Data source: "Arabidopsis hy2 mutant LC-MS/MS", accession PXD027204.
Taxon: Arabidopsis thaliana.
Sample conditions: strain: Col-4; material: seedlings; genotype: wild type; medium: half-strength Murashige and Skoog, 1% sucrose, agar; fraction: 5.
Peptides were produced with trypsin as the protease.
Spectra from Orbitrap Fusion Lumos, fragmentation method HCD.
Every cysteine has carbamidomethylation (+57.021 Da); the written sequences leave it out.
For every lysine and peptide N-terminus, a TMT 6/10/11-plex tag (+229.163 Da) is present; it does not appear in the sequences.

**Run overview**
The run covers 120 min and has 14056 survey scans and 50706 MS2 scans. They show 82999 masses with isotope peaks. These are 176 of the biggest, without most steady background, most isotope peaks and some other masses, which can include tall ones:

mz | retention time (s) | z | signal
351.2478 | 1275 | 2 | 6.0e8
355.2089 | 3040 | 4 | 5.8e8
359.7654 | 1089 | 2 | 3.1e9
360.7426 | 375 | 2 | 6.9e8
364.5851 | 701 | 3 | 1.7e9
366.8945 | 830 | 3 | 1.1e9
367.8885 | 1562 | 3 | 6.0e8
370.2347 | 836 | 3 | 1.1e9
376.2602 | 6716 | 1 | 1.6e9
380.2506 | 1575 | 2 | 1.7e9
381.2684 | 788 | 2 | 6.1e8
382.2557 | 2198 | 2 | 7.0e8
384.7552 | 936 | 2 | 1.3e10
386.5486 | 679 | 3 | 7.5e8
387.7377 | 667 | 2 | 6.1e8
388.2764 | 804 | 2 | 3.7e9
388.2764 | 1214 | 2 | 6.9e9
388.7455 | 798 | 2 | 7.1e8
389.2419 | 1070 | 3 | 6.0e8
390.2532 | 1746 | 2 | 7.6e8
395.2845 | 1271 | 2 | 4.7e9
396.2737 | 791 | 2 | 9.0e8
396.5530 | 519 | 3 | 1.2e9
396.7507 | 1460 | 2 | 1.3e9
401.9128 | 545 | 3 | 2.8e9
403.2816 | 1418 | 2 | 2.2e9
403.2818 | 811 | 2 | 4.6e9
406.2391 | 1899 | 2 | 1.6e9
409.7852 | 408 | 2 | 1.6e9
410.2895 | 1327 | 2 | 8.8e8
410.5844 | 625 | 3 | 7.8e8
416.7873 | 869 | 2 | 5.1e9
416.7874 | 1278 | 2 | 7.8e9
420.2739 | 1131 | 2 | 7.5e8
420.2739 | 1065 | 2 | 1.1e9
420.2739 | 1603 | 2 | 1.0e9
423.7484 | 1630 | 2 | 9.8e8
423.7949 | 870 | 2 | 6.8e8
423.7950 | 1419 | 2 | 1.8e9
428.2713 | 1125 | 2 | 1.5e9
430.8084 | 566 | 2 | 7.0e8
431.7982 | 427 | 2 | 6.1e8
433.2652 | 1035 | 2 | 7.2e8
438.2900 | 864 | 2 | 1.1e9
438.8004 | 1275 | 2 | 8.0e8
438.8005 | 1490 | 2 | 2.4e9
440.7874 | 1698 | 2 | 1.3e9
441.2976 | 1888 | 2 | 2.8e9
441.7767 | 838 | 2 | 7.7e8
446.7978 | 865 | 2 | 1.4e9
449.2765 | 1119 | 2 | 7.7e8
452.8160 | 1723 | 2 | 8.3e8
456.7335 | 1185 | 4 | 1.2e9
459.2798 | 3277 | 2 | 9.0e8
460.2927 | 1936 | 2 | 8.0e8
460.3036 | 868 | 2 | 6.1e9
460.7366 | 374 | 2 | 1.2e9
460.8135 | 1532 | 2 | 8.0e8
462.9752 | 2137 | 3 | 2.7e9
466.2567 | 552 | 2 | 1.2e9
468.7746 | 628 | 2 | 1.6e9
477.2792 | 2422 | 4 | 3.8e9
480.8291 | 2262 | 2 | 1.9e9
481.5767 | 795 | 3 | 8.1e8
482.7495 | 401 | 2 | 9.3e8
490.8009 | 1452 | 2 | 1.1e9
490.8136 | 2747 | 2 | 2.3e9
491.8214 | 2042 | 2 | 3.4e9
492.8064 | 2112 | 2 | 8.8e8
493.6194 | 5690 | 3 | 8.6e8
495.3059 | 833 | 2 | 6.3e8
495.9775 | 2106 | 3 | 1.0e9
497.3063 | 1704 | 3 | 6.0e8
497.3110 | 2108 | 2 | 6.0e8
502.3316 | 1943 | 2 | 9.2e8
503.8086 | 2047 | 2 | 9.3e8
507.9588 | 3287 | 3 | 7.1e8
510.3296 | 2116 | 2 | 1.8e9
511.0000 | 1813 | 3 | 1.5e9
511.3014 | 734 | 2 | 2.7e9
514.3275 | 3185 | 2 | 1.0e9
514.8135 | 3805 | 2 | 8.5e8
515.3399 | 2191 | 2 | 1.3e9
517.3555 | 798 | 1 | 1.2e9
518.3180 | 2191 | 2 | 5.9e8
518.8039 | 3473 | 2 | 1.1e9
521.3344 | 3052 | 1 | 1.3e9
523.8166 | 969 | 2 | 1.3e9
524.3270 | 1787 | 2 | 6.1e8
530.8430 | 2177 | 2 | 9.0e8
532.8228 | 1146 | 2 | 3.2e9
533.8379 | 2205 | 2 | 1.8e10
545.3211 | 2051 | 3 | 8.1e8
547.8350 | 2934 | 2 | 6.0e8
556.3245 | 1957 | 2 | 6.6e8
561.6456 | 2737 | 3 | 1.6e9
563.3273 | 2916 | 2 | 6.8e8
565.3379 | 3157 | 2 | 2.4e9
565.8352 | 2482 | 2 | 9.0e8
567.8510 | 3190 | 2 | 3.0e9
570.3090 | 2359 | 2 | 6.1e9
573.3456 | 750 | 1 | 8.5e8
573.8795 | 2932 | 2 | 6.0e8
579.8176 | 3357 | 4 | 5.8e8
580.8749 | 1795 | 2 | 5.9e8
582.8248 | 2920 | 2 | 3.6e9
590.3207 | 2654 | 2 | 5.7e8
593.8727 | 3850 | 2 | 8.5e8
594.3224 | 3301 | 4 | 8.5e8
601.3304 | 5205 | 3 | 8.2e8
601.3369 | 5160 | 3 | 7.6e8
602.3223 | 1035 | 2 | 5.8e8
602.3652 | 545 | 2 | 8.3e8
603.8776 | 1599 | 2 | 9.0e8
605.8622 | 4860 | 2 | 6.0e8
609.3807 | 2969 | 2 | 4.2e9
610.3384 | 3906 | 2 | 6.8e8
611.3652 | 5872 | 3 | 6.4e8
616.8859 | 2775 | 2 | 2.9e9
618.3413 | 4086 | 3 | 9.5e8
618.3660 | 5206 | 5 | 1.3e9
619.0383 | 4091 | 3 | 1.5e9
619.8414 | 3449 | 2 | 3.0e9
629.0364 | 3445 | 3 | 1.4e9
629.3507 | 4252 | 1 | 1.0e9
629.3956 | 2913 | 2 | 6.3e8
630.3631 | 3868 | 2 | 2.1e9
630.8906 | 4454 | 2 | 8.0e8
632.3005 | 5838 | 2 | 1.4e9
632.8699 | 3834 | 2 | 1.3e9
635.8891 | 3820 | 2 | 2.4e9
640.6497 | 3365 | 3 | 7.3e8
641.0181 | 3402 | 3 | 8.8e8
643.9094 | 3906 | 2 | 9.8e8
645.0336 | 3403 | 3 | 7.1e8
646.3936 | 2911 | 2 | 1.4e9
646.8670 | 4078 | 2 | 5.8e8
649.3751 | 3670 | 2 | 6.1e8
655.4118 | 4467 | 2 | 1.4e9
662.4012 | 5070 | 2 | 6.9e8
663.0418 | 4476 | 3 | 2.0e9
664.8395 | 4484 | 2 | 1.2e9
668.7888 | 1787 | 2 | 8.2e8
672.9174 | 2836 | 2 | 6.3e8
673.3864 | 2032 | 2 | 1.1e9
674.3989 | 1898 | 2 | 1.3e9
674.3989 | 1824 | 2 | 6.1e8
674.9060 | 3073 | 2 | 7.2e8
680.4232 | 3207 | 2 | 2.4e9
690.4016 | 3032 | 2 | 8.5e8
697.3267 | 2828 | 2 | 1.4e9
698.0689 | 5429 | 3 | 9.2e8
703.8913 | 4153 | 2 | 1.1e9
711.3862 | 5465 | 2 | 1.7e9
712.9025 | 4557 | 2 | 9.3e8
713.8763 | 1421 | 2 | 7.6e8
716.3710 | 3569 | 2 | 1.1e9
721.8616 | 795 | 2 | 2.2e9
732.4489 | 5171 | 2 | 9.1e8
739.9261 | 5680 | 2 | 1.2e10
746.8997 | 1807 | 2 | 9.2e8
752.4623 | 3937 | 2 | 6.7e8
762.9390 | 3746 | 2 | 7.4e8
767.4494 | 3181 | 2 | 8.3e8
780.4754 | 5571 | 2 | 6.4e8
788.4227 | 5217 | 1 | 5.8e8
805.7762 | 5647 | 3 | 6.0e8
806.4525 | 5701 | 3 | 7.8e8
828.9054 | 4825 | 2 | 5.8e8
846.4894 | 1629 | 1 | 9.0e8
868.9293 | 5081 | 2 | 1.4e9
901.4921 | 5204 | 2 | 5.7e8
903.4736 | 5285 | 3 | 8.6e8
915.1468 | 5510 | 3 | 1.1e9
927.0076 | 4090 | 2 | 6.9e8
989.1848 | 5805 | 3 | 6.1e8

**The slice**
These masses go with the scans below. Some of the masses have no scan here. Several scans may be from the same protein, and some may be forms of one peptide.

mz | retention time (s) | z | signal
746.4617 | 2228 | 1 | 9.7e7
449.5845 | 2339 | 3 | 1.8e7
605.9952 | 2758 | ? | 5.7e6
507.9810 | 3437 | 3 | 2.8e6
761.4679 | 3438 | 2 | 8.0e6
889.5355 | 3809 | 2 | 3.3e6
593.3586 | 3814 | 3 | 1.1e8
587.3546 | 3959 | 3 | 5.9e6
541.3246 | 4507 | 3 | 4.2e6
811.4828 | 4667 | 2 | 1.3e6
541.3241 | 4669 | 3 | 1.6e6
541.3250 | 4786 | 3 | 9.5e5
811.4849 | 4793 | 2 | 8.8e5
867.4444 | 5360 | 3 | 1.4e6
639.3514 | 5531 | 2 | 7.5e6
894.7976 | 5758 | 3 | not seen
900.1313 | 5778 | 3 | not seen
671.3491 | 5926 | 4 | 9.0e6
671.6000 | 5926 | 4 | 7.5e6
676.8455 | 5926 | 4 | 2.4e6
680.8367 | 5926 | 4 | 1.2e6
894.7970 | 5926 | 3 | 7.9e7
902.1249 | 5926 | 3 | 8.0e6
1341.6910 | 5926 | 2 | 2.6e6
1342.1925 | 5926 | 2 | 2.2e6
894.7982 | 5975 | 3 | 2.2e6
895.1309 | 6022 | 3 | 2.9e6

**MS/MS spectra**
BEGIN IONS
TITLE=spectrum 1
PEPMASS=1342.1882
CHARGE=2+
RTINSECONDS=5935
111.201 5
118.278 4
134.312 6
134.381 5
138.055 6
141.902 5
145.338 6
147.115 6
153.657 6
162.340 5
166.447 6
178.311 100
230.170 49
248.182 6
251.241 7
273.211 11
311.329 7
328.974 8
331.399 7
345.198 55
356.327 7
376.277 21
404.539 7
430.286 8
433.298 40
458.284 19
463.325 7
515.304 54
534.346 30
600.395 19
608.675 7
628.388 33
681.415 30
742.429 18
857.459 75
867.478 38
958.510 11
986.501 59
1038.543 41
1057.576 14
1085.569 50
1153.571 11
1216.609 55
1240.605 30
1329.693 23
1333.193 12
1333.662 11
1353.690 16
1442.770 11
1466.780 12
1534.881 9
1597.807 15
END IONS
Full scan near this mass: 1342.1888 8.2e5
Fragment annotation:
y1 +K	376.277
y2 +G	433.298
y3 +T	534.346
y4 +F	681.415
y6 +GE	867.478
y8 +GN	1038.543
y9 +D	1153.571
y10 +S	1240.605
y11 +L	1353.690
y12 +L	1466.780
y13 +M	1597.807
b1 +D	345.198
b2 +L	458.284
b3 +G	515.304
b4 +I	628.388
b5 +N	742.429
b6 +D	857.459
b7 +E	986.501
b8 +V	1085.569
b9 +M	1216.609
b10 +L	1329.693
b11 +L	1442.770
a2	430.286
a4	600.395
a7	958.510
a8	1057.576
tag ion	230.170
Proposed peptide: DLGINDEVMLLSDGNGEFTGK via the M+1 peak
Estimated probability: 0.99
Other candidates: none in contention

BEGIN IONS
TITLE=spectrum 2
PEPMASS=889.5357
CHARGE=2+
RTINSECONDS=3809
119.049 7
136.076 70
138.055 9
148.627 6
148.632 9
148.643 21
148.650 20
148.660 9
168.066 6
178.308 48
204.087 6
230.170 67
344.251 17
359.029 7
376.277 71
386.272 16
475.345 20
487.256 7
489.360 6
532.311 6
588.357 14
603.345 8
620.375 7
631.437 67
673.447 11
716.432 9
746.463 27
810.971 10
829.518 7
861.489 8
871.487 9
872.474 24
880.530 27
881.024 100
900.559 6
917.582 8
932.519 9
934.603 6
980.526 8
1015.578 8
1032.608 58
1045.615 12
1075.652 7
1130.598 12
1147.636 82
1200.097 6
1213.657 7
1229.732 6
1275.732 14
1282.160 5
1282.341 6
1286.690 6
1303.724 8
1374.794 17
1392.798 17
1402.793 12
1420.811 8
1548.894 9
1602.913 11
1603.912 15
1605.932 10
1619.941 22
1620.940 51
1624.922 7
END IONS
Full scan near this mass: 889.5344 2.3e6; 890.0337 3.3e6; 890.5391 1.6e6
Fragment annotation:
y1 +K	376.277
y2 +V	475.345
y4 +GV	631.437
y5 +D	746.463
y6 +D	861.489
y7 +A	932.519
y8 +L	1045.615
y10 +AI	1229.732
y11 +Y	1392.798
b1 +R	386.272
b3 +YA	620.375
b6 +ILA	917.582
b7 +D	1032.608
b8 +D	1147.636
b10 +GV	1303.724
b11 +V	1402.793
y11-18	1374.794
b2-17	532.311
b3-17	603.345
b4-17	716.432
b5-17	829.518
b6-17	900.559
b7-17	1015.578
b8-17	1130.598
b10-17	1286.690
a10	1275.732
prec-18(2+)	880.530
prec-17(2+)	881.024
Imm-Y	136.076
tag ion	230.170
Proposed peptide: RYAILADDGVVK
Estimated probability: 0.99
Other candidates: none in contention

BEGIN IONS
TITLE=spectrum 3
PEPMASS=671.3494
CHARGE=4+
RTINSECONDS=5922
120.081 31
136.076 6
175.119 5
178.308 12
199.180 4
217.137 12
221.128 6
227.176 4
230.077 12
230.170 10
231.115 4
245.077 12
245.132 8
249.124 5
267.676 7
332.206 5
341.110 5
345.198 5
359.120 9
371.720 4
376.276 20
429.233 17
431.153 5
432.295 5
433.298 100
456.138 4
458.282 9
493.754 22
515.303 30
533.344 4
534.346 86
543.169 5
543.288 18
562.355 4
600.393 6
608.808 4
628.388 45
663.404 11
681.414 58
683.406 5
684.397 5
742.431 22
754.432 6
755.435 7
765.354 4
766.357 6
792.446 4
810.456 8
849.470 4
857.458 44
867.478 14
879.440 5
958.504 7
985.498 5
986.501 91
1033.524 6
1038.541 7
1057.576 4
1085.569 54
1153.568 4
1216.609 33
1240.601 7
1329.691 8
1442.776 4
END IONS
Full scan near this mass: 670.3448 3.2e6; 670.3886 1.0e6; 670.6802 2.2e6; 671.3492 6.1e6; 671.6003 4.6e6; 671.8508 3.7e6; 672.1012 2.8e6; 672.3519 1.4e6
Fragment annotation:
y1 +K	376.276
y2 +G	433.298
y3 +T	534.346
y3(2+)	267.676
y4 +F	681.414
y5 +E	810.456
y6 +G	867.478
y8 +GN	1038.541
y9 +D	1153.568
y10 +S	1240.601
b1 +D	345.198
b2 +L	458.282
b3 +G	515.303
b4 +I	628.388
b5 +N	742.431
b6 +D	857.458
b7 +E	986.501
b8 +V	1085.569
b9 +M	1216.609
b10 +L	1329.691
b11 +L	1442.776
y4-18	663.404
y4-18(2+)	332.206
y5-18	792.446
y6-18	849.470
a4	600.393
a7	958.504
a8	1057.576
int(LL-28)	199.180
int(ML-28)	217.137
int(FT-28)	221.128
int(LL)	227.176
int(ND)	230.077
int(VM)	231.115
int(DE)	245.077
int(ML)	245.132
int(FT)	249.124
int(NDE-18)	341.110
int(NDE)	359.120
int(LLSD)	429.233
Imm-F	120.081
tag ion	230.170
Proposed peptide: DLGINDEVMLLSDGNGEFTGK
Estimated probability: 0.99
Other candidates: none in contention

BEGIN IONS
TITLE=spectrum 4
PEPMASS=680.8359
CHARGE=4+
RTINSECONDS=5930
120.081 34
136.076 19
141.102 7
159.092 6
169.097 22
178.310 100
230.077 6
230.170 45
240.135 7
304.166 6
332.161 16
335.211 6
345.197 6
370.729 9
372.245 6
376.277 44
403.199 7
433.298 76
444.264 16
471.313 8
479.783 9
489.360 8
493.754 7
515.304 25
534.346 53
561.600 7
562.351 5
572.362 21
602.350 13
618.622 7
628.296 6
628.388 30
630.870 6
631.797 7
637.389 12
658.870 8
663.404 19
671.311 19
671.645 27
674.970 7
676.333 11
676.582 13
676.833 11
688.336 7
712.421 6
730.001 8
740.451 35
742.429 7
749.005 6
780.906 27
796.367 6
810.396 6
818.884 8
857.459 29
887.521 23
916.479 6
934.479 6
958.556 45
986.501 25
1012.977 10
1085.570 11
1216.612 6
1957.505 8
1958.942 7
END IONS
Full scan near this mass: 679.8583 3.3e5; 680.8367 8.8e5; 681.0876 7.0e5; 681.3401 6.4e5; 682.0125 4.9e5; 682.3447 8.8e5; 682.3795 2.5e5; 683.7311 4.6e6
Compared with scan 3, the neutral mass is about 37.95 Da heavier. The peaks in common include that scan's b5, b6, b7, b8, b9, y1, y2 and y3.
Fragment annotation:
y1 +K	376.277
y2 +G	433.298
y3 +T	534.346
b1 +D	345.197
b3 +LG	515.304
b4 +I	628.388
b5 +N	742.429
b6 +D	857.459
b7 +E	986.501
b8 +V	1085.570
b9 +M	1216.612
y4-18	663.404
prec-18(4+)	676.333
prec-17(4+)	676.582
Imm-F	120.081
tag ion	230.170
prec-17(4+)+i	676.833
Proposed peptide: DLGINDEVMLLSDGNGEFTGK + a calcium ion in place of two protons (+37.947 Da) (site open)
Estimated probability: 0.90
Other candidates: none in contention

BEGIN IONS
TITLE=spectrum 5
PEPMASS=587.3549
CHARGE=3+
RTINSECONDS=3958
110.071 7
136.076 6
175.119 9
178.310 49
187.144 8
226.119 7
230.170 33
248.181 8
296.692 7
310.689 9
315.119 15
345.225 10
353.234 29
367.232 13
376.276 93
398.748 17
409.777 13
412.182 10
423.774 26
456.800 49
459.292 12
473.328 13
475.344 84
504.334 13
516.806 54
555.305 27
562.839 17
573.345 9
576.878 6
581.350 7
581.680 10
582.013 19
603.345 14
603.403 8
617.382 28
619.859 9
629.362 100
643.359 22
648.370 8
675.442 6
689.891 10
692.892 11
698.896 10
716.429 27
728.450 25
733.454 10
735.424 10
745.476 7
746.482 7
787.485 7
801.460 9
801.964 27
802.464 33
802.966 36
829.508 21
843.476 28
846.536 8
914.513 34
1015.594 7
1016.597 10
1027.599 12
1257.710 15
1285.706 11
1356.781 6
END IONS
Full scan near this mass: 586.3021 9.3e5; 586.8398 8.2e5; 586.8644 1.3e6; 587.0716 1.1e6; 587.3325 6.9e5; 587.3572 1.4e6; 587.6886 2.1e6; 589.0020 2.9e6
Relative to scan 2, this peptide measures about 18.01 Da lighter. Shared peaks include scan 2's y1 and y2. Moved by the same mass: scan 2's b10 to 1285.706, y5 to 728.450, y6 to 843.476, y7 to 914.513, y8 to 1027.599.
Fragment annotation:
y1 +K	376.276
y2 +V	475.344
y5 +D(-18.01)GV	728.450
y6 +D	843.476
y7 +A	914.513
y8 +L	1027.599
b3(2+) +RYA	310.689
b4 +I	733.454
b4(2+)	367.232
b5 +L	846.536
b5(2+)	423.774
b6(2+) +A	459.292
b7(2+) +D	516.806
b10 +D(-18.01)GV	1285.706
b10(2+)	643.359
b11(2+) +V	692.892
y11-18	1356.781
b3-17	603.345
b4-17	716.429
b5-17	829.508
a10	1257.710
prec-18(3+)	581.350
prec-17(3+)	581.680
Imm-Y	136.076
tag ion	230.170
prec-17(3+)+i	582.013
Proposed peptide: RYAILADD(-18.01)GVVK
Estimated probability: 0.85
Other candidates: none in contention

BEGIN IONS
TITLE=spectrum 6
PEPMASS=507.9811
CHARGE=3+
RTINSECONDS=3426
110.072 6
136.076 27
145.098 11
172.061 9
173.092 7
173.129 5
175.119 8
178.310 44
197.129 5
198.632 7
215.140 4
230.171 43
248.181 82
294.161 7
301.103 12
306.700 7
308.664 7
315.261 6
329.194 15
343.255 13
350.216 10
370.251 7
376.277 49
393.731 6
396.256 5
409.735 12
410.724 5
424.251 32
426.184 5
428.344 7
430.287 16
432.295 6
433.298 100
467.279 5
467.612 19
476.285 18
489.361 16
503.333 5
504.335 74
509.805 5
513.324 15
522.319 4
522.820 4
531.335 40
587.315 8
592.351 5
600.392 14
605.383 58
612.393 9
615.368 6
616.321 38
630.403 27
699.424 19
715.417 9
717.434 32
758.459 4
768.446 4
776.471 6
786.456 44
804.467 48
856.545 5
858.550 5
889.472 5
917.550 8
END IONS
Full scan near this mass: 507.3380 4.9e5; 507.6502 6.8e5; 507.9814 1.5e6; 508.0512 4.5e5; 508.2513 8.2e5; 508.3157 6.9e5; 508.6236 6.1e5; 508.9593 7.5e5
Fragment annotation:
y1 +K	376.277
y2 +G	433.298
y3 +A	504.335
y4 +T	605.383
b2 +TV	430.287
b3 +T	531.335
b4 +V	630.403
b5 +S	717.434
b6 +S	804.467
b7 +L	917.550
b3-18	513.324
b4-18	612.393
b5-18	699.424
b6-18	786.456
a6	776.471
int(TA-28)	145.098
int(TA)	173.092
int(LT-18)	197.129
int(LT)	215.140
tag ion	230.171
Proposed peptide: TVTVSSLTAGK
Estimated probability: 0.99
Other candidates: none in contention

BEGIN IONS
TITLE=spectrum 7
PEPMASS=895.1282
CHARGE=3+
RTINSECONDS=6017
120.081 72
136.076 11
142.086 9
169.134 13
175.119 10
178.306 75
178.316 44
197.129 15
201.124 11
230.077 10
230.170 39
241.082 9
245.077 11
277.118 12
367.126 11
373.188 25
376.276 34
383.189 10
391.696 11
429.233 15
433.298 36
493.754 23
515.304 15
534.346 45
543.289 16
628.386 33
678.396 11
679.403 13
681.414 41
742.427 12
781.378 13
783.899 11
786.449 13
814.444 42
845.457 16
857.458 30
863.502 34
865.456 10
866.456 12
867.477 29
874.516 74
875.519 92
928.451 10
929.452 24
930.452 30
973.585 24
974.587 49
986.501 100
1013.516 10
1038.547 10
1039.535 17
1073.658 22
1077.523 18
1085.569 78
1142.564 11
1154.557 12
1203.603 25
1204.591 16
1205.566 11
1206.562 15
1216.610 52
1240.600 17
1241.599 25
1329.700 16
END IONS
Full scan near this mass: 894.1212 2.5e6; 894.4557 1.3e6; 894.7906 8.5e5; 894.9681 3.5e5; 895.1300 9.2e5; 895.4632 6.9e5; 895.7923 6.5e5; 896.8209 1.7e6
Compared with scan 3, the neutral mass is about 0.99 Da heavier. Recurring here: scan 3's b8, b9, b10, y1, y2, y3, y4 and y6. Shifted by that mass: scan 3's y8 to 1039.535, y9 to 1154.557.
Fragment annotation:
y1 +K	376.276
y2 +G	433.298
y3 +T	534.346
y4 +F	681.414
y6 +GE	867.477
y8 +GN(+0.98)	1039.535
y9 +D	1154.557
b3 +DLG	515.304
b4 +I	628.386
b5 +N	742.427
b6 +D	857.458
b7 +E	986.501
b8 +V	1085.569
b9 +M	1216.610
b10 +L	1329.700
int(GN(+0.98)G)	230.077
int(LLSD)	429.233
Imm-F	120.081
tag ion	230.170
Proposed peptide: DLGINDEVMLLSDGN(+0.98)GEFTGK
Estimated probability: 0.75
Other candidates: DLGINDEVMLLSDGNGEFTGK via the M+1 peak (confidence 0.20)

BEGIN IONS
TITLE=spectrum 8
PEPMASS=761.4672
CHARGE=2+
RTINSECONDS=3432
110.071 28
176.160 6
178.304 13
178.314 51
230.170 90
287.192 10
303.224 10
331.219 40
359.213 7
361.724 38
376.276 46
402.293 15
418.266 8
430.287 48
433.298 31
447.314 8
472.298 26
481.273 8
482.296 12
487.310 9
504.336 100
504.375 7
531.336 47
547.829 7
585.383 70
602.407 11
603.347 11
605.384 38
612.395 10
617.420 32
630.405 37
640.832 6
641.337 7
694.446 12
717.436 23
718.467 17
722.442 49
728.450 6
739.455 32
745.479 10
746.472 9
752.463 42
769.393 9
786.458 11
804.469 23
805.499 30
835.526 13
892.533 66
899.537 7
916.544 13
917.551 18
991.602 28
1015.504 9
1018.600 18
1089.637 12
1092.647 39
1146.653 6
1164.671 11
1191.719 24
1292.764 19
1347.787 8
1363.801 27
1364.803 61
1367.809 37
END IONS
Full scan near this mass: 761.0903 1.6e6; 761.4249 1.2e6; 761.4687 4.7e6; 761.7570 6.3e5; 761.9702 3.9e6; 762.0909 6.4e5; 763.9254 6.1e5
The same neutral mass as scan 6, at another charge and at about the same time. Recurring here: that scan's b4, b5, b6, b7, y1, y2, y3 and y4.
Fragment annotation:
y1 +K	376.276
y2 +G	433.298
y3 +A	504.336
y4 +T	605.384
y5 +L	718.467
y6 +S	805.499
y7 +S	892.533
y8 +V	991.602
y9 +T	1092.647
y10 +V	1191.719
b1 +T	331.219
b2 +V	430.287
b3 +T	531.336
b4 +V	630.405
b5 +S	717.436
b6 +S	804.469
b7 +L	917.551
b8 +T	1018.600
b9 +A	1089.637
b10 +G	1146.653
y3-17	487.310
b4-18	612.395
b6-18	786.458
b7-18	899.537
a1	303.224
a2	402.293
a4	602.407
prec-18(2+)	752.463
tag ion	230.170
Proposed peptide: TVTVSSLTAGK
Estimated probability: 0.99
Other candidates: none in contention
Probably mixed in: EILHIQGGQCGNQIGAK [z=3] - y2 447.314, b2 472.298, b3 585.383, y4 617.420, b4 722.442, y5 745.479, b5 835.526, y7 916.544

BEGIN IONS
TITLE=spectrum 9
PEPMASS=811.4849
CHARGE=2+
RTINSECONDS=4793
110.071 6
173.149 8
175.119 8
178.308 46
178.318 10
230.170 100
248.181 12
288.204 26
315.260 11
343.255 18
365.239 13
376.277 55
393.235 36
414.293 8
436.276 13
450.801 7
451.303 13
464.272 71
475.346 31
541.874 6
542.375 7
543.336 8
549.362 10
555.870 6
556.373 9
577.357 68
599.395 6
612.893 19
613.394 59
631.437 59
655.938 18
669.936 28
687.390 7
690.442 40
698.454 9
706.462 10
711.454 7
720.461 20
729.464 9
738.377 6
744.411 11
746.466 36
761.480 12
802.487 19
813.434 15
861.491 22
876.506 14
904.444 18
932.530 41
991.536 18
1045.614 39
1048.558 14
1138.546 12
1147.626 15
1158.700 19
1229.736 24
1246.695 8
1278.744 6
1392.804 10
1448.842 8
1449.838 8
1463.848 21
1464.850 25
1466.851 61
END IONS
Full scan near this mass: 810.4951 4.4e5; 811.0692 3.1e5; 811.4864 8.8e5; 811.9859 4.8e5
Compared with scan 2, the neutral mass is about 156.10 Da lighter. Recurring here: that scan's y1, y2, y4, y5, y6, y7, y8 and y10. Shifted by that mass: that scan's b3 to 464.272 (b2 here), b6 to 761.480 (b5 here), b7 to 876.506 (b6 here), b8 to 991.536 (b7 here), b10 to 1147.626 (b9 here).
Fragment annotation:
y1 +K	376.277
y2 +V	475.346
y4 +GV	631.437
y5 +D	746.466
y6 +D	861.491
y7 +A	932.530
y8 +L	1045.614
y9 +I	1158.700
y10 +A	1229.736
b1 +Y	393.235
b2 +A	464.272
b3 +I	577.357
b4 +L	690.442
b5 +A	761.480
b6 +D	876.506
b7 +D	991.536
b8 +G	1048.558
b9 +V	1147.626
b10 +V	1246.695
a1	365.239
a2	436.276
a3	549.362
prec-18(2+)	802.487
tag ion	230.170
Proposed peptide: YAILADDGVVK
Estimated probability: 0.99
Other candidates: none in contention

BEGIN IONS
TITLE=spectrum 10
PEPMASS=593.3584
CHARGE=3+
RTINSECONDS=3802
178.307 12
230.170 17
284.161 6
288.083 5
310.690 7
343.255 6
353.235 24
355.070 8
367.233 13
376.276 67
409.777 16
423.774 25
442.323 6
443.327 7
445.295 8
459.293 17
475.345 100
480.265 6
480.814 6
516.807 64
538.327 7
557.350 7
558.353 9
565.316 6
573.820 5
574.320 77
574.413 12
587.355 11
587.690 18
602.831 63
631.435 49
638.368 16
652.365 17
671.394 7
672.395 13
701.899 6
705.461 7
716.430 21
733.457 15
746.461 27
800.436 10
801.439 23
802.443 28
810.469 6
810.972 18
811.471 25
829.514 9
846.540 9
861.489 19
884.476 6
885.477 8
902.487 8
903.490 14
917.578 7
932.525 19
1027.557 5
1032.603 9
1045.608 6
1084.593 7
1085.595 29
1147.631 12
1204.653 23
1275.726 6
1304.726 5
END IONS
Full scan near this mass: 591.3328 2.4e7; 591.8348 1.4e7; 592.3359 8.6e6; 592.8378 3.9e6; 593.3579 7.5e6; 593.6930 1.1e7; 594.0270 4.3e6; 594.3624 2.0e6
Same neutral mass as scan 2, at another charge and at about the same time. Shared peaks include that scan's b8, y1, y2, y4, y5, y6, y7 and y8.
Fragment annotation:
y1 +K	376.276
y2 +V	475.345
y3 +V	574.413
y4 +G	631.435
y5 +D	746.461
y6 +D	861.489
y7 +A	932.525
y8 +L	1045.608
b3(2+) +RYA	310.690
b4 +I	733.457
b4(2+)	367.233
b5 +L	846.540
b5(2+)	423.774
b6 +A	917.578
b6(2+)	459.293
b7 +D	1032.603
b7(2+)	516.807
b8 +D	1147.631
b8(2+)	574.320
b9 +G	1204.653
b9(2+)	602.831
b10(2+) +V	652.365
b11(2+) +V	701.899
b4-17	716.430
b5-17	829.514
b8-18(2+)	565.316
a4	705.461
prec-18(3+)	587.355
int(DDG)	288.083
tag ion	230.170
prec-18(3+)+i	587.690
Proposed peptide: RYAILADDGVVK
Estimated probability: 0.99
Other candidates: none in contention

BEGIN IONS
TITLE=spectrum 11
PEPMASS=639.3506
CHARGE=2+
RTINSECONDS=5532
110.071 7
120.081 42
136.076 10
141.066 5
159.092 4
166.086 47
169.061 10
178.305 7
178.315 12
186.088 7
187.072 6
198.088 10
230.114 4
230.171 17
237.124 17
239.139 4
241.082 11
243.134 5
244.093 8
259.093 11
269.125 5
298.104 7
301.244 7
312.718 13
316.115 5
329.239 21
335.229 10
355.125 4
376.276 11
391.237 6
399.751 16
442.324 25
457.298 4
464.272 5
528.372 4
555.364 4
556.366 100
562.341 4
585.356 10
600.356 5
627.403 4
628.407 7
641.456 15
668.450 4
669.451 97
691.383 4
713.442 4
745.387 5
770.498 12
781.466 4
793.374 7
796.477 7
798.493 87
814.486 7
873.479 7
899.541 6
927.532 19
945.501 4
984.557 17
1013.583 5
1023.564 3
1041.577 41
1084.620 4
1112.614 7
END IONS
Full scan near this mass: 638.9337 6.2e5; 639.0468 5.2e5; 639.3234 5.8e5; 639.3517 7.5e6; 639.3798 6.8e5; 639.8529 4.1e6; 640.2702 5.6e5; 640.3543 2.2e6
Fragment annotation:
y1 +F	166.086
y2 +A	237.124
b1 +V	329.239
b2 +L	442.324
b3 +N	556.366
b4 +L	669.451
b5 +E	798.493
b6 +E	927.532
b7 +G	984.557
b8 +G	1041.577
b9 +A	1112.614
b5-17	781.466
b8-18	1023.564
a1	301.244
a3	528.372
a4	641.456
a5	770.498
a6	899.541
a8	1013.583
a9	1084.620
int(EG-18)	169.061
int(GGA)	186.088
int(EG)	187.072
int(EE-18)	241.082
int(LE)	243.134
int(EGG)	244.093
int(EE)	259.093
int(EEG-18)	298.104
int(EEG)	316.115
Imm-F	120.081
tag ion	230.171
Proposed peptide: VLNLEEGGAF
Estimated probability: 0.99
Other candidates: none in contention

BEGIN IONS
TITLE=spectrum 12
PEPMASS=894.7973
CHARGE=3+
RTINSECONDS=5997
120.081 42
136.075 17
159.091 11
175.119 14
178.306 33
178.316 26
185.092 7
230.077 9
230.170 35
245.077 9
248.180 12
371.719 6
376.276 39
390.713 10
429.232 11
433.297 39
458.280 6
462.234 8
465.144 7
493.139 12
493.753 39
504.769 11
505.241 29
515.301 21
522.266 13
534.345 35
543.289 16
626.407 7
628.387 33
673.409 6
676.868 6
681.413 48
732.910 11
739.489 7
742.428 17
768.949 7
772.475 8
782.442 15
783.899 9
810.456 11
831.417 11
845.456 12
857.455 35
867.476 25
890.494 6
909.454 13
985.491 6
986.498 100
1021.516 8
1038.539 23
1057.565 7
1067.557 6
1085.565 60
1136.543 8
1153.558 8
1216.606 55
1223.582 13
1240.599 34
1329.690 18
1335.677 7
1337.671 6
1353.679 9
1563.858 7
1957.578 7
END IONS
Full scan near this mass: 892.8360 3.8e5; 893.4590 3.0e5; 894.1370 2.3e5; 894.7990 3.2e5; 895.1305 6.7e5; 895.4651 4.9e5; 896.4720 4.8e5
Same neutral mass as scan 3, at another charge. The peaks in common include scan 3's y2, y3, y4, y5, y6, y8, y9 and y10.
Fragment annotation:
y1 +K	376.276
y2 +G	433.297
y3 +T	534.345
y4 +F	681.413
y5 +E	810.456
y6 +G	867.476
y8 +GN	1038.539
y9 +D	1153.558
y10 +S	1240.599
y11 +L	1353.679
b2 +DL	458.280
b3 +G	515.301
b4 +I	628.387
b5 +N	742.428
b6 +D	857.455
b7 +E	986.498
b8 +V	1085.565
b9 +M	1216.606
b10 +L	1329.690
y8-17	1021.516
y9-17	1136.543
y10-17	1223.582
y11-18	1335.677
b8-18	1067.557
a8	1057.565
int(ND)	230.077
int(DE)	245.077
int(LLSD)	429.232
Imm-F	120.081
tag ion	230.170
Proposed peptide: DLGINDEVMLLSDGNGEFTGK
Estimated probability: 0.99
Other candidates: none in contention

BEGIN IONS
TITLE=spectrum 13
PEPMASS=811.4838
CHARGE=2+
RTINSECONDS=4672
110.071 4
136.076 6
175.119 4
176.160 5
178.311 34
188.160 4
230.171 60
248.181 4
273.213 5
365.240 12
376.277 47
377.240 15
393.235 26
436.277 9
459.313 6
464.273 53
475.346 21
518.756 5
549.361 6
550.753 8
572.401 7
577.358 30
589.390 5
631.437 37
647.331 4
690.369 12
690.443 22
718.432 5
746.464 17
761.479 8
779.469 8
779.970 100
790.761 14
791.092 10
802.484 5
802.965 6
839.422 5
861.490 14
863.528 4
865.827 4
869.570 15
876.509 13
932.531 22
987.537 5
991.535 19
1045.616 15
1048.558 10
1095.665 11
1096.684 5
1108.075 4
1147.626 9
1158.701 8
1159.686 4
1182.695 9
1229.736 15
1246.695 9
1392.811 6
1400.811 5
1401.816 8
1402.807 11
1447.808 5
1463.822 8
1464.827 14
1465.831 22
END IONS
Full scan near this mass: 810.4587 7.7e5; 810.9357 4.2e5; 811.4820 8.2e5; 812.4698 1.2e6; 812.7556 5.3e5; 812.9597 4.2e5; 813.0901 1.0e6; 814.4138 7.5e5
The same precursor as scan 9, but 2 min earlier. Shared peaks include that scan's y2, y4, y5, y6, y7, y8, y9 and y10.
Fragment annotation:
y1 +K	376.277
y2 +V	475.346
y4 +GV	631.437
y5 +D	746.464
y6 +D	861.490
y7 +A	932.531
y8 +L	1045.616
y9 +I	1158.701
y10 +A	1229.736
b1 +Y	393.235
b2 +A	464.273
b3 +I	577.358
b4 +L	690.443
b5 +A	761.479
b6 +D	876.509
b7 +D	991.535
b8 +G	1048.558
b9 +V	1147.626
b10 +V	1246.695
a1	365.240
a2	436.277
a3	549.361
prec-18(2+)	802.484
Imm-Y	136.076
tag ion	230.171
Proposed peptide: YAILADDGVVK
Estimated probability: 0.99
Other candidates: none in contention

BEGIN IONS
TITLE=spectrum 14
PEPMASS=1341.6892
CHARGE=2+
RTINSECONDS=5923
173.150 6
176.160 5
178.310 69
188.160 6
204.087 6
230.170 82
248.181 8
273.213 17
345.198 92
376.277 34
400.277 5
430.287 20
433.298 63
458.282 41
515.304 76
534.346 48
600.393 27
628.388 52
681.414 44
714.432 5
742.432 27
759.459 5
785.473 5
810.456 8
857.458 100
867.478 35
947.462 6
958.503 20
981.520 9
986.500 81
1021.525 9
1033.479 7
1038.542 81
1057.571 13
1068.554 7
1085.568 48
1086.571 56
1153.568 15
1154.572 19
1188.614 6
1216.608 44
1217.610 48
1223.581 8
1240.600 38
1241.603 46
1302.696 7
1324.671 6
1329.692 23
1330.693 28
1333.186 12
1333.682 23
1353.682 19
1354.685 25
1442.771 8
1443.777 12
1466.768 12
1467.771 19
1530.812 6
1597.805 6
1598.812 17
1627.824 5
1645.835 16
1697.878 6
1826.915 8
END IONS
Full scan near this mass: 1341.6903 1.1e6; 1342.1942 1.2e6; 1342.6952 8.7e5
Same neutral mass as scan 3, in a different charge state and at about the same time. Shared peaks include that scan's y2, y3, y4, y5, y6, y8, y9 and y10.
Fragment annotation:
y1 +K	376.277
y2 +G	433.298
y3 +T	534.346
y4 +F	681.414
y5 +E	810.456
y6 +G	867.478
y7 +N	981.520
y8 +G	1038.542
y9 +D	1153.568
y10 +S	1240.600
y11 +L	1353.682
y12 +L	1466.768
y13 +M	1597.805
b1 +D	345.198
b2 +L	458.282
b3 +G	515.304
b4 +I	628.388
b5 +N	742.432
b6 +D	857.458
b7 +E	986.500
b8 +V	1085.568
b9 +M	1216.608
b10 +L	1329.692
b11 +L	1442.771
y8-17	1021.525
y10-17	1223.581
b13-17	1627.824
a2	430.287
a4	600.393
a5	714.432
a7	958.503
a8	1057.571
a9	1188.614
prec-17(2+)	1333.186
tag ion	230.170
b8+i	1086.571
y9+i	1154.572
b9+i	1217.610
y10+i	1241.603
b10+i	1330.693
prec-17(2+)+i	1333.682
y11+i	1354.685
b11+i	1443.777
y12+i	1467.771
Proposed peptide: DLGINDEVMLLSDGNGEFTGK
Estimated probability: 0.99
Other candidates: none in contention

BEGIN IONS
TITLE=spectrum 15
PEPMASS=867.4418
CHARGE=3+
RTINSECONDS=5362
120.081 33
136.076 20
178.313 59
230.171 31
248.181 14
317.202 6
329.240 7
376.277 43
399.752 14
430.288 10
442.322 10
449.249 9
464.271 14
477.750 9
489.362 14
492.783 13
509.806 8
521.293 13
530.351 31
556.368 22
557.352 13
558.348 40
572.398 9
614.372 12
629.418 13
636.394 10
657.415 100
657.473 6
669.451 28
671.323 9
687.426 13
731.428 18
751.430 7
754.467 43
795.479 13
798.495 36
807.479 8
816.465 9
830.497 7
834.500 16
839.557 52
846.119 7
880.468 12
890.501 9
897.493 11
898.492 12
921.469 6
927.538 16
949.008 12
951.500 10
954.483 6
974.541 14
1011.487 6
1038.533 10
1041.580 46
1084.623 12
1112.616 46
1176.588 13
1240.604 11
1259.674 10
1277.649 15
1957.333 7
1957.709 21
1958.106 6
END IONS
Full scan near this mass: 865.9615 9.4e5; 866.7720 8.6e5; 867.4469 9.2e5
Compared with scan 11, the neutral mass is about 1322.62 Da heavier. Recurring here: that scan's b1, b2, b3, b4, b5, b6, b8 and b9.
Fragment annotation:
y1 +K	376.277
y2 +L	489.362
y3 +M(+15.99)	636.394
y4 +D	751.430
y5 +E	880.468
y6 +A	951.500
y7 +S	1038.533
y9 +N(+0.98)S	1240.604
y10(2+) +T	671.323
b1 +V	329.240
b2 +L	442.322
b3 +N	556.368
b4 +L	669.451
b5 +E	798.495
b6 +E	927.538
b8 +GG	1041.580
b9 +A	1112.616
b10 +F	1259.674
y3-64	572.398
y4-64	687.426
y5-64	816.465
y7-64	974.541
y10-64	1277.649
a9	1084.623
prec-64(3+)	846.119
Imm-F	120.081
tag ion	230.171
Proposed peptide: VLNLEEGGAFTN(+0.98)SSAEDM(+15.99)LK
Estimated probability: 0.90
Other candidates: none in contention

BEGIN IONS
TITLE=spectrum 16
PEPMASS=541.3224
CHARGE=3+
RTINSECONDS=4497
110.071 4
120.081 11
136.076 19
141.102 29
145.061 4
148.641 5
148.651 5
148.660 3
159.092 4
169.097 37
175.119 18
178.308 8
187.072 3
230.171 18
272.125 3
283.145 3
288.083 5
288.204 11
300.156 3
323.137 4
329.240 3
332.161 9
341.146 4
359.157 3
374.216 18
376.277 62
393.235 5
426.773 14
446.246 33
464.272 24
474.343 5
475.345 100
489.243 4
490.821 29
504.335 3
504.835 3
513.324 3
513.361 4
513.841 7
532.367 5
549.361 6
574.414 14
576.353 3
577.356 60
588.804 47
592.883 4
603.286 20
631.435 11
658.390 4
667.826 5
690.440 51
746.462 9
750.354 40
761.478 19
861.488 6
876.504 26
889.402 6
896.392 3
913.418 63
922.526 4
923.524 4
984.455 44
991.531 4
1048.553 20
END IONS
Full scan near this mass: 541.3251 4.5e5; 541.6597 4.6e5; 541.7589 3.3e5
Same neutral mass as scan 13, at another charge, but 3 min earlier. The peaks in common include that scan's b6, b7, b8, y1, y2, y4, y5 and y6.
Fragment annotation:
y1 +K	376.277
y2 +V	475.345
y3 +V	574.414
y4 +G	631.435
y5 +D	746.462
y6 +D	861.488
b1 +Y	393.235
b2 +A	464.272
b3 +I	577.356
b4 +L	690.440
b5 +A	761.478
b6 +D	876.504
b7 +D	991.531
b8 +G	1048.553
a3	549.361
int(AD)	187.072
int(DGV)	272.125
int(DDG)	288.083
int(LAD)	300.156
Imm-Y	136.076
tag ion	230.171
Proposed peptide: YAILADDGVVK
Estimated probability: 0.99
Other candidates: none in contention

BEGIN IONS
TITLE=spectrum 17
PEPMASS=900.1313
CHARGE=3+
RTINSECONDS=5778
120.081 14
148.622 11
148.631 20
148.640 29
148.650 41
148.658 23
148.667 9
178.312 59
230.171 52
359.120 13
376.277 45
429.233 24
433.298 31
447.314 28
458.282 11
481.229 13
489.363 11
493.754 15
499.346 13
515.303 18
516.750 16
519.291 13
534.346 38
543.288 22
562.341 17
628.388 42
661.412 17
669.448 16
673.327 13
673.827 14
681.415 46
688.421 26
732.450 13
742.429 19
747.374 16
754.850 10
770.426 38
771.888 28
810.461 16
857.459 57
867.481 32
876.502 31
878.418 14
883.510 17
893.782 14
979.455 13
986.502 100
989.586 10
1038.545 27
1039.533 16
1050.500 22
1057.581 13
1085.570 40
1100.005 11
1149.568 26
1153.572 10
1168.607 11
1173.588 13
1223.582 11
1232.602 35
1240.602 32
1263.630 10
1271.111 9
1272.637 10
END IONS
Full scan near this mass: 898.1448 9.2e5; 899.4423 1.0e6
Relative to scan 12, this peptide measures about 16.00 Da heavier. Recurring here: scan 12's y2, y3, y4, y5, y6, y8, y9 and y10. Moved by the same mass: scan 12's b9 to 1232.602.
Fragment annotation:
y1 +K	376.277
y2 +G	433.298
y3 +T	534.346
y4 +F	681.415
y5 +E	810.461
y6 +G	867.481
y8 +GN	1038.545
y9 +D	1153.572
y10 +S	1240.602
b2 +DL	458.282
b3 +G	515.303
b4 +I	628.388
b5 +N	742.429
b6 +D	857.459
b7 +E	986.502
b8 +V	1085.570
b9 +M(+15.99)	1232.602
y10-17	1223.582
b9-64	1168.607
a8	1057.581
int(NDE)	359.120
int(LLSD)	429.233
Imm-F	120.081
tag ion	230.171
Proposed peptide: DLGINDEVM(+15.99)LLSDGNGEFTGK
Estimated probability: 0.99
Other candidates: none in contention
Probably mixed in: LSSDDMTAVNNMSLLGSAVDAK [z=3] - y2 447.314, y3 562.341, y4 661.412, y5 732.450, b5 747.374, y7 876.502, b6 878.418, y8 989.586, b8 1050.500, b9 1149.568

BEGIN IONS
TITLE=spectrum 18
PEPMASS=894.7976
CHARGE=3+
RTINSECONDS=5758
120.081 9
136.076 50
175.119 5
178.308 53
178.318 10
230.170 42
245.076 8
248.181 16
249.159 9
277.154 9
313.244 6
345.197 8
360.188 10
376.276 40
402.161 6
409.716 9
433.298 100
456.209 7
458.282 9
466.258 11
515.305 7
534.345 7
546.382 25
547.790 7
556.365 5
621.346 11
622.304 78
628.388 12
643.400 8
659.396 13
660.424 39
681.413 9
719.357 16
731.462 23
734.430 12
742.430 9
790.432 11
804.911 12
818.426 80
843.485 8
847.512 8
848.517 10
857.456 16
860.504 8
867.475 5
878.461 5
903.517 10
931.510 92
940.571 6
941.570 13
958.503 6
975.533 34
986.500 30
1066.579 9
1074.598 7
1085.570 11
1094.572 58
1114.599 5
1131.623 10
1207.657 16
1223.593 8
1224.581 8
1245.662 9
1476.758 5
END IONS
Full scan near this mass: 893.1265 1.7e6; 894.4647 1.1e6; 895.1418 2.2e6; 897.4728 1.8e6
Same precursor as scan 12, but 4 min earlier. The peaks in common include that scan's b6, b7, b8, y1, y2, y3, y4 and y6.
Fragment annotation:
y1 +K	376.276
y2 +G	433.298
y3 +T	534.345
y4 +F	681.413
y6 +GE	867.475
b1 +D	345.197
b2 +L	458.282
b3 +G	515.305
b4 +I	628.388
b5 +N	742.430
b6 +D	857.456
b7 +E	986.500
b8 +V	1085.570
a7	958.503
Imm-F	120.081
tag ion	230.170
Proposed peptide: DLGINDEVMLLSDGNGEFTGK
Estimated probability: 0.99
Other candidates: none in contention

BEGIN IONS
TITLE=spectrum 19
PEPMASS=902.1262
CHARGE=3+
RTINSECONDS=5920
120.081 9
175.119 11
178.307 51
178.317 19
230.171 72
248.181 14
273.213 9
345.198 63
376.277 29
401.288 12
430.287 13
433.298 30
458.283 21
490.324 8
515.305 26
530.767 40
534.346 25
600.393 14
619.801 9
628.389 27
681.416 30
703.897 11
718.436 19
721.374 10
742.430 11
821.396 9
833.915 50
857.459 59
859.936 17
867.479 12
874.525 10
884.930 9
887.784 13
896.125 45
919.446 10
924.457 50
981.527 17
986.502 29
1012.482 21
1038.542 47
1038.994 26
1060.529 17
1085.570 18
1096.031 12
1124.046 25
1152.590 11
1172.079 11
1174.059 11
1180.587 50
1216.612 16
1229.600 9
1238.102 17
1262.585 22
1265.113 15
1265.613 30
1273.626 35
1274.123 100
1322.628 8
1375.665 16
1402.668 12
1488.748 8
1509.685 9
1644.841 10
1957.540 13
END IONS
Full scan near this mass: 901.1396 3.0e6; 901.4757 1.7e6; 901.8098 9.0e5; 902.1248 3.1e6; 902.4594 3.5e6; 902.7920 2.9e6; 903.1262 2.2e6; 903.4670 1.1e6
Fragment annotation: no ion series assigned
Proposed peptide: no peptide assigned

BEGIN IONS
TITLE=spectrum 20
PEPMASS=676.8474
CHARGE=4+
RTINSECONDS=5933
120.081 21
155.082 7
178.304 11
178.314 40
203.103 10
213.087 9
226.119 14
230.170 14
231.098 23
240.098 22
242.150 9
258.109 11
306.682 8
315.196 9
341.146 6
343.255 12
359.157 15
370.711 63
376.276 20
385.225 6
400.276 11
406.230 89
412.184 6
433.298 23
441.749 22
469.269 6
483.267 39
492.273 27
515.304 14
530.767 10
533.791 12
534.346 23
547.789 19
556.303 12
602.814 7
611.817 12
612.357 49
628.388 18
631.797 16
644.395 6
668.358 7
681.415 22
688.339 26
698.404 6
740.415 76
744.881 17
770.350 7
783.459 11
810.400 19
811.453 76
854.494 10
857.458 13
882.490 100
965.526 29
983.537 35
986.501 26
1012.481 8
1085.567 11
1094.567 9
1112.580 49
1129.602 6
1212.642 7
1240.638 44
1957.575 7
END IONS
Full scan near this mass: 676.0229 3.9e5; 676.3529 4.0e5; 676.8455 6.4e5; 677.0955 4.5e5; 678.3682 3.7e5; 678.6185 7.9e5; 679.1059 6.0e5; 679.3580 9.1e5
Against scan 18, this peptide measures about 21.99 Da heavier. The peaks in common include that scan's b4, b6, b7, b8, y1, y2, y3 and y4.
Fragment annotation:
y1 +K	376.276
y2 +G	433.298
y3 +T	534.346
y4 +F	681.415
y10(2+)	631.797
y11(2+) +L	688.339
y12(2+) +L	744.881
y13(2+) +M	810.400
b3 +DLG	515.304
b4 +I	628.388
b6 +ND	857.458
b7 +E	986.501
b8 +V	1085.567
Imm-F	120.081
tag ion	230.170
Proposed peptide: DLGINDEVMLLSDGNGEFTGK with a sodium ion in place of a proton (+21.982 Da); the site is not settled
Estimated probability: 0.90
Other candidates: none in contention

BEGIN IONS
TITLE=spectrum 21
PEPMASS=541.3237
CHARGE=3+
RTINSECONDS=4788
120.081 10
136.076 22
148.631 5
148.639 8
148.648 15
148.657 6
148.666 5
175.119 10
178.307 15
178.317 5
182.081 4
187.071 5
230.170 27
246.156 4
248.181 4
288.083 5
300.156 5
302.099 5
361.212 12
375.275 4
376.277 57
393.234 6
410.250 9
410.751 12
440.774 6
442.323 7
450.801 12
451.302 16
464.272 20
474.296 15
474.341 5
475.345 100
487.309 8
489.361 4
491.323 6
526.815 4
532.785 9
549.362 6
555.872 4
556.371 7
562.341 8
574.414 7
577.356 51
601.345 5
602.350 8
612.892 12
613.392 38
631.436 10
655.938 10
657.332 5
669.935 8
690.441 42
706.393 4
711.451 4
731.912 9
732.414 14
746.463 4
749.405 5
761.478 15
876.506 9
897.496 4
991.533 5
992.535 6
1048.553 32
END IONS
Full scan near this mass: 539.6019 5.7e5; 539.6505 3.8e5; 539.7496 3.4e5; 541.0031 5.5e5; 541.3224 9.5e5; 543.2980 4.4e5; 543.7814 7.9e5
Same neutral mass as scan 13, at another charge, but 2 min later. Shared peaks include scan 13's b5, b6, b7, b8, y1, y2, y4 and y5.
Fragment annotation:
y1 +K	376.277
y2 +V	475.345
y3 +V	574.414
y4 +G	631.436
y5 +D	746.463
b1 +Y	393.234
b2 +A	464.272
b3 +I	577.356
b4 +L	690.441
b5 +A	761.478
b6 +D	876.506
b7 +D	991.533
b8 +G	1048.553
a3	549.362
int(AD)	187.071
int(DDG)	288.083
int(LAD)	300.156
int(ADD)	302.099
Imm-Y	136.076
tag ion	230.170
Proposed peptide: YAILADDGVVK
Estimated probability: 0.99
Other candidates: none in contention

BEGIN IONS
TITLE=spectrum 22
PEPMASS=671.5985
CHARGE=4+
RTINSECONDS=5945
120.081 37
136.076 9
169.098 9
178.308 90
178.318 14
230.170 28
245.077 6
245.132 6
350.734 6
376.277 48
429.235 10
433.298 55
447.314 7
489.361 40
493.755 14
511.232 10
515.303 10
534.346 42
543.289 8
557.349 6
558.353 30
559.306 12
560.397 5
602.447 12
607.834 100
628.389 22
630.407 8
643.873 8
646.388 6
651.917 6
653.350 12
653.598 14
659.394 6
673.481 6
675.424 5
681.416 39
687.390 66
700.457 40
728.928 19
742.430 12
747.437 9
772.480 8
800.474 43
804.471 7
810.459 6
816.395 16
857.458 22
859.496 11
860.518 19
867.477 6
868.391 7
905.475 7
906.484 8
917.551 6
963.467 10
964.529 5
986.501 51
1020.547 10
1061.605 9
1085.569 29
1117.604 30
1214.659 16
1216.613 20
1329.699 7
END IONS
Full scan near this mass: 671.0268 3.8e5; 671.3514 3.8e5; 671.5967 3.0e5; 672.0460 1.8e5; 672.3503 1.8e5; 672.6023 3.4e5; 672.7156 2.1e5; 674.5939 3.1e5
Fragment annotation:
y1 +K	376.277
y2 +G	433.298
y3 +T	534.346
y4 +F	681.416
y5 +E	810.459
y6 +G	867.477
b3 +DLG	515.303
b4 +I	628.389
b5 +N	742.430
b6 +D	857.458
b7 +E	986.501
b8 +V	1085.569
b9 +M	1216.613
b10 +L	1329.699
int(LLSD)	429.235
Imm-F	120.081
tag ion	230.170
Proposed peptide: DLGINDEVMLLSDGNGEFTGK via the M+1 peak
Estimated probability: 0.85
Other candidates: DLGINDEVMLLSDGN(+0.98)GEFTGK (confidence 0.15)

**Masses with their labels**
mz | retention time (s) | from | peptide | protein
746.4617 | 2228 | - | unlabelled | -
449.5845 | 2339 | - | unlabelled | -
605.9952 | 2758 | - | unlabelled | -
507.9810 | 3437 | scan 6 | TVTVSSLTAGK | PRXIIE
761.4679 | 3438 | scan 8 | TVTVSSLTAGK | PRXIIE
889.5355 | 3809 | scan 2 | RYAILADDGVVK | PRXIIE
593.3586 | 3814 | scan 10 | RYAILADDGVVK | PRXIIE
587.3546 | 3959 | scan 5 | RYAILADD(-18.01)GVVK | PRXIIE
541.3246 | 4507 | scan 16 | YAILADDGVVK | PRXIIE
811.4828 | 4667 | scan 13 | YAILADDGVVK | PRXIIE
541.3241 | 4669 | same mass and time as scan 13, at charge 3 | YAILADDGVVK | PRXIIE
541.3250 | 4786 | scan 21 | YAILADDGVVK | PRXIIE
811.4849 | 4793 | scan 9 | YAILADDGVVK | PRXIIE
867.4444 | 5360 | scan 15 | VLNLEEGGAFTN(+0.98)SSAEDM(+15.99)LK | PRXIIE
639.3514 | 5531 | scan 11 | VLNLEEGGAF | PRXIIE
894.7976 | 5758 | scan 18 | DLGINDEVMLLSDGNGEFTGK | PRXIIE
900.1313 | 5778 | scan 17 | DLGINDEVM(+15.99)LLSDGNGEFTGK | PRXIIE
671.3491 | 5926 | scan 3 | DLGINDEVMLLSDGNGEFTGK | PRXIIE
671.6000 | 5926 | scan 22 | DLGINDEVMLLSDGNGEFTGK via the M+1 peak | PRXIIE
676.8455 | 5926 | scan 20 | DLGINDEVMLLSDGNGEFTGK plus a sodium ion in place of a proton (+21.982 Da), site not determined | PRXIIE
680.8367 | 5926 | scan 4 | DLGINDEVMLLSDGNGEFTGK plus a calcium ion in place of two protons (+37.947 Da), site not determined | PRXIIE
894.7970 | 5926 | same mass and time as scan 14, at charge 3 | DLGINDEVMLLSDGNGEFTGK | PRXIIE
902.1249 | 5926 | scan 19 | unlabelled | -
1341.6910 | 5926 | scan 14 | DLGINDEVMLLSDGNGEFTGK | PRXIIE
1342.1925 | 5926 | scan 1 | DLGINDEVMLLSDGNGEFTGK via the M+1 peak | PRXIIE
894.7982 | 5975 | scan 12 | DLGINDEVMLLSDGNGEFTGK | PRXIIE
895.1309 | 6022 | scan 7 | DLGINDEVMLLSDGN(+0.98)GEFTGK (uncertain) | PRXIIE

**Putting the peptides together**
- Scans 1, 2, 3, 4, 5, 6, 7, 8, 9, 10, 11, 12, 13, 14, 15, 16, 17, 18, 20, 21 and 22: 6 peptides of Peroxiredoxin-2E, chloroplastic (PRXIIE, Q949U7). These scans cover residues 96-106, 161-181 and 201-232 of its 234 residues.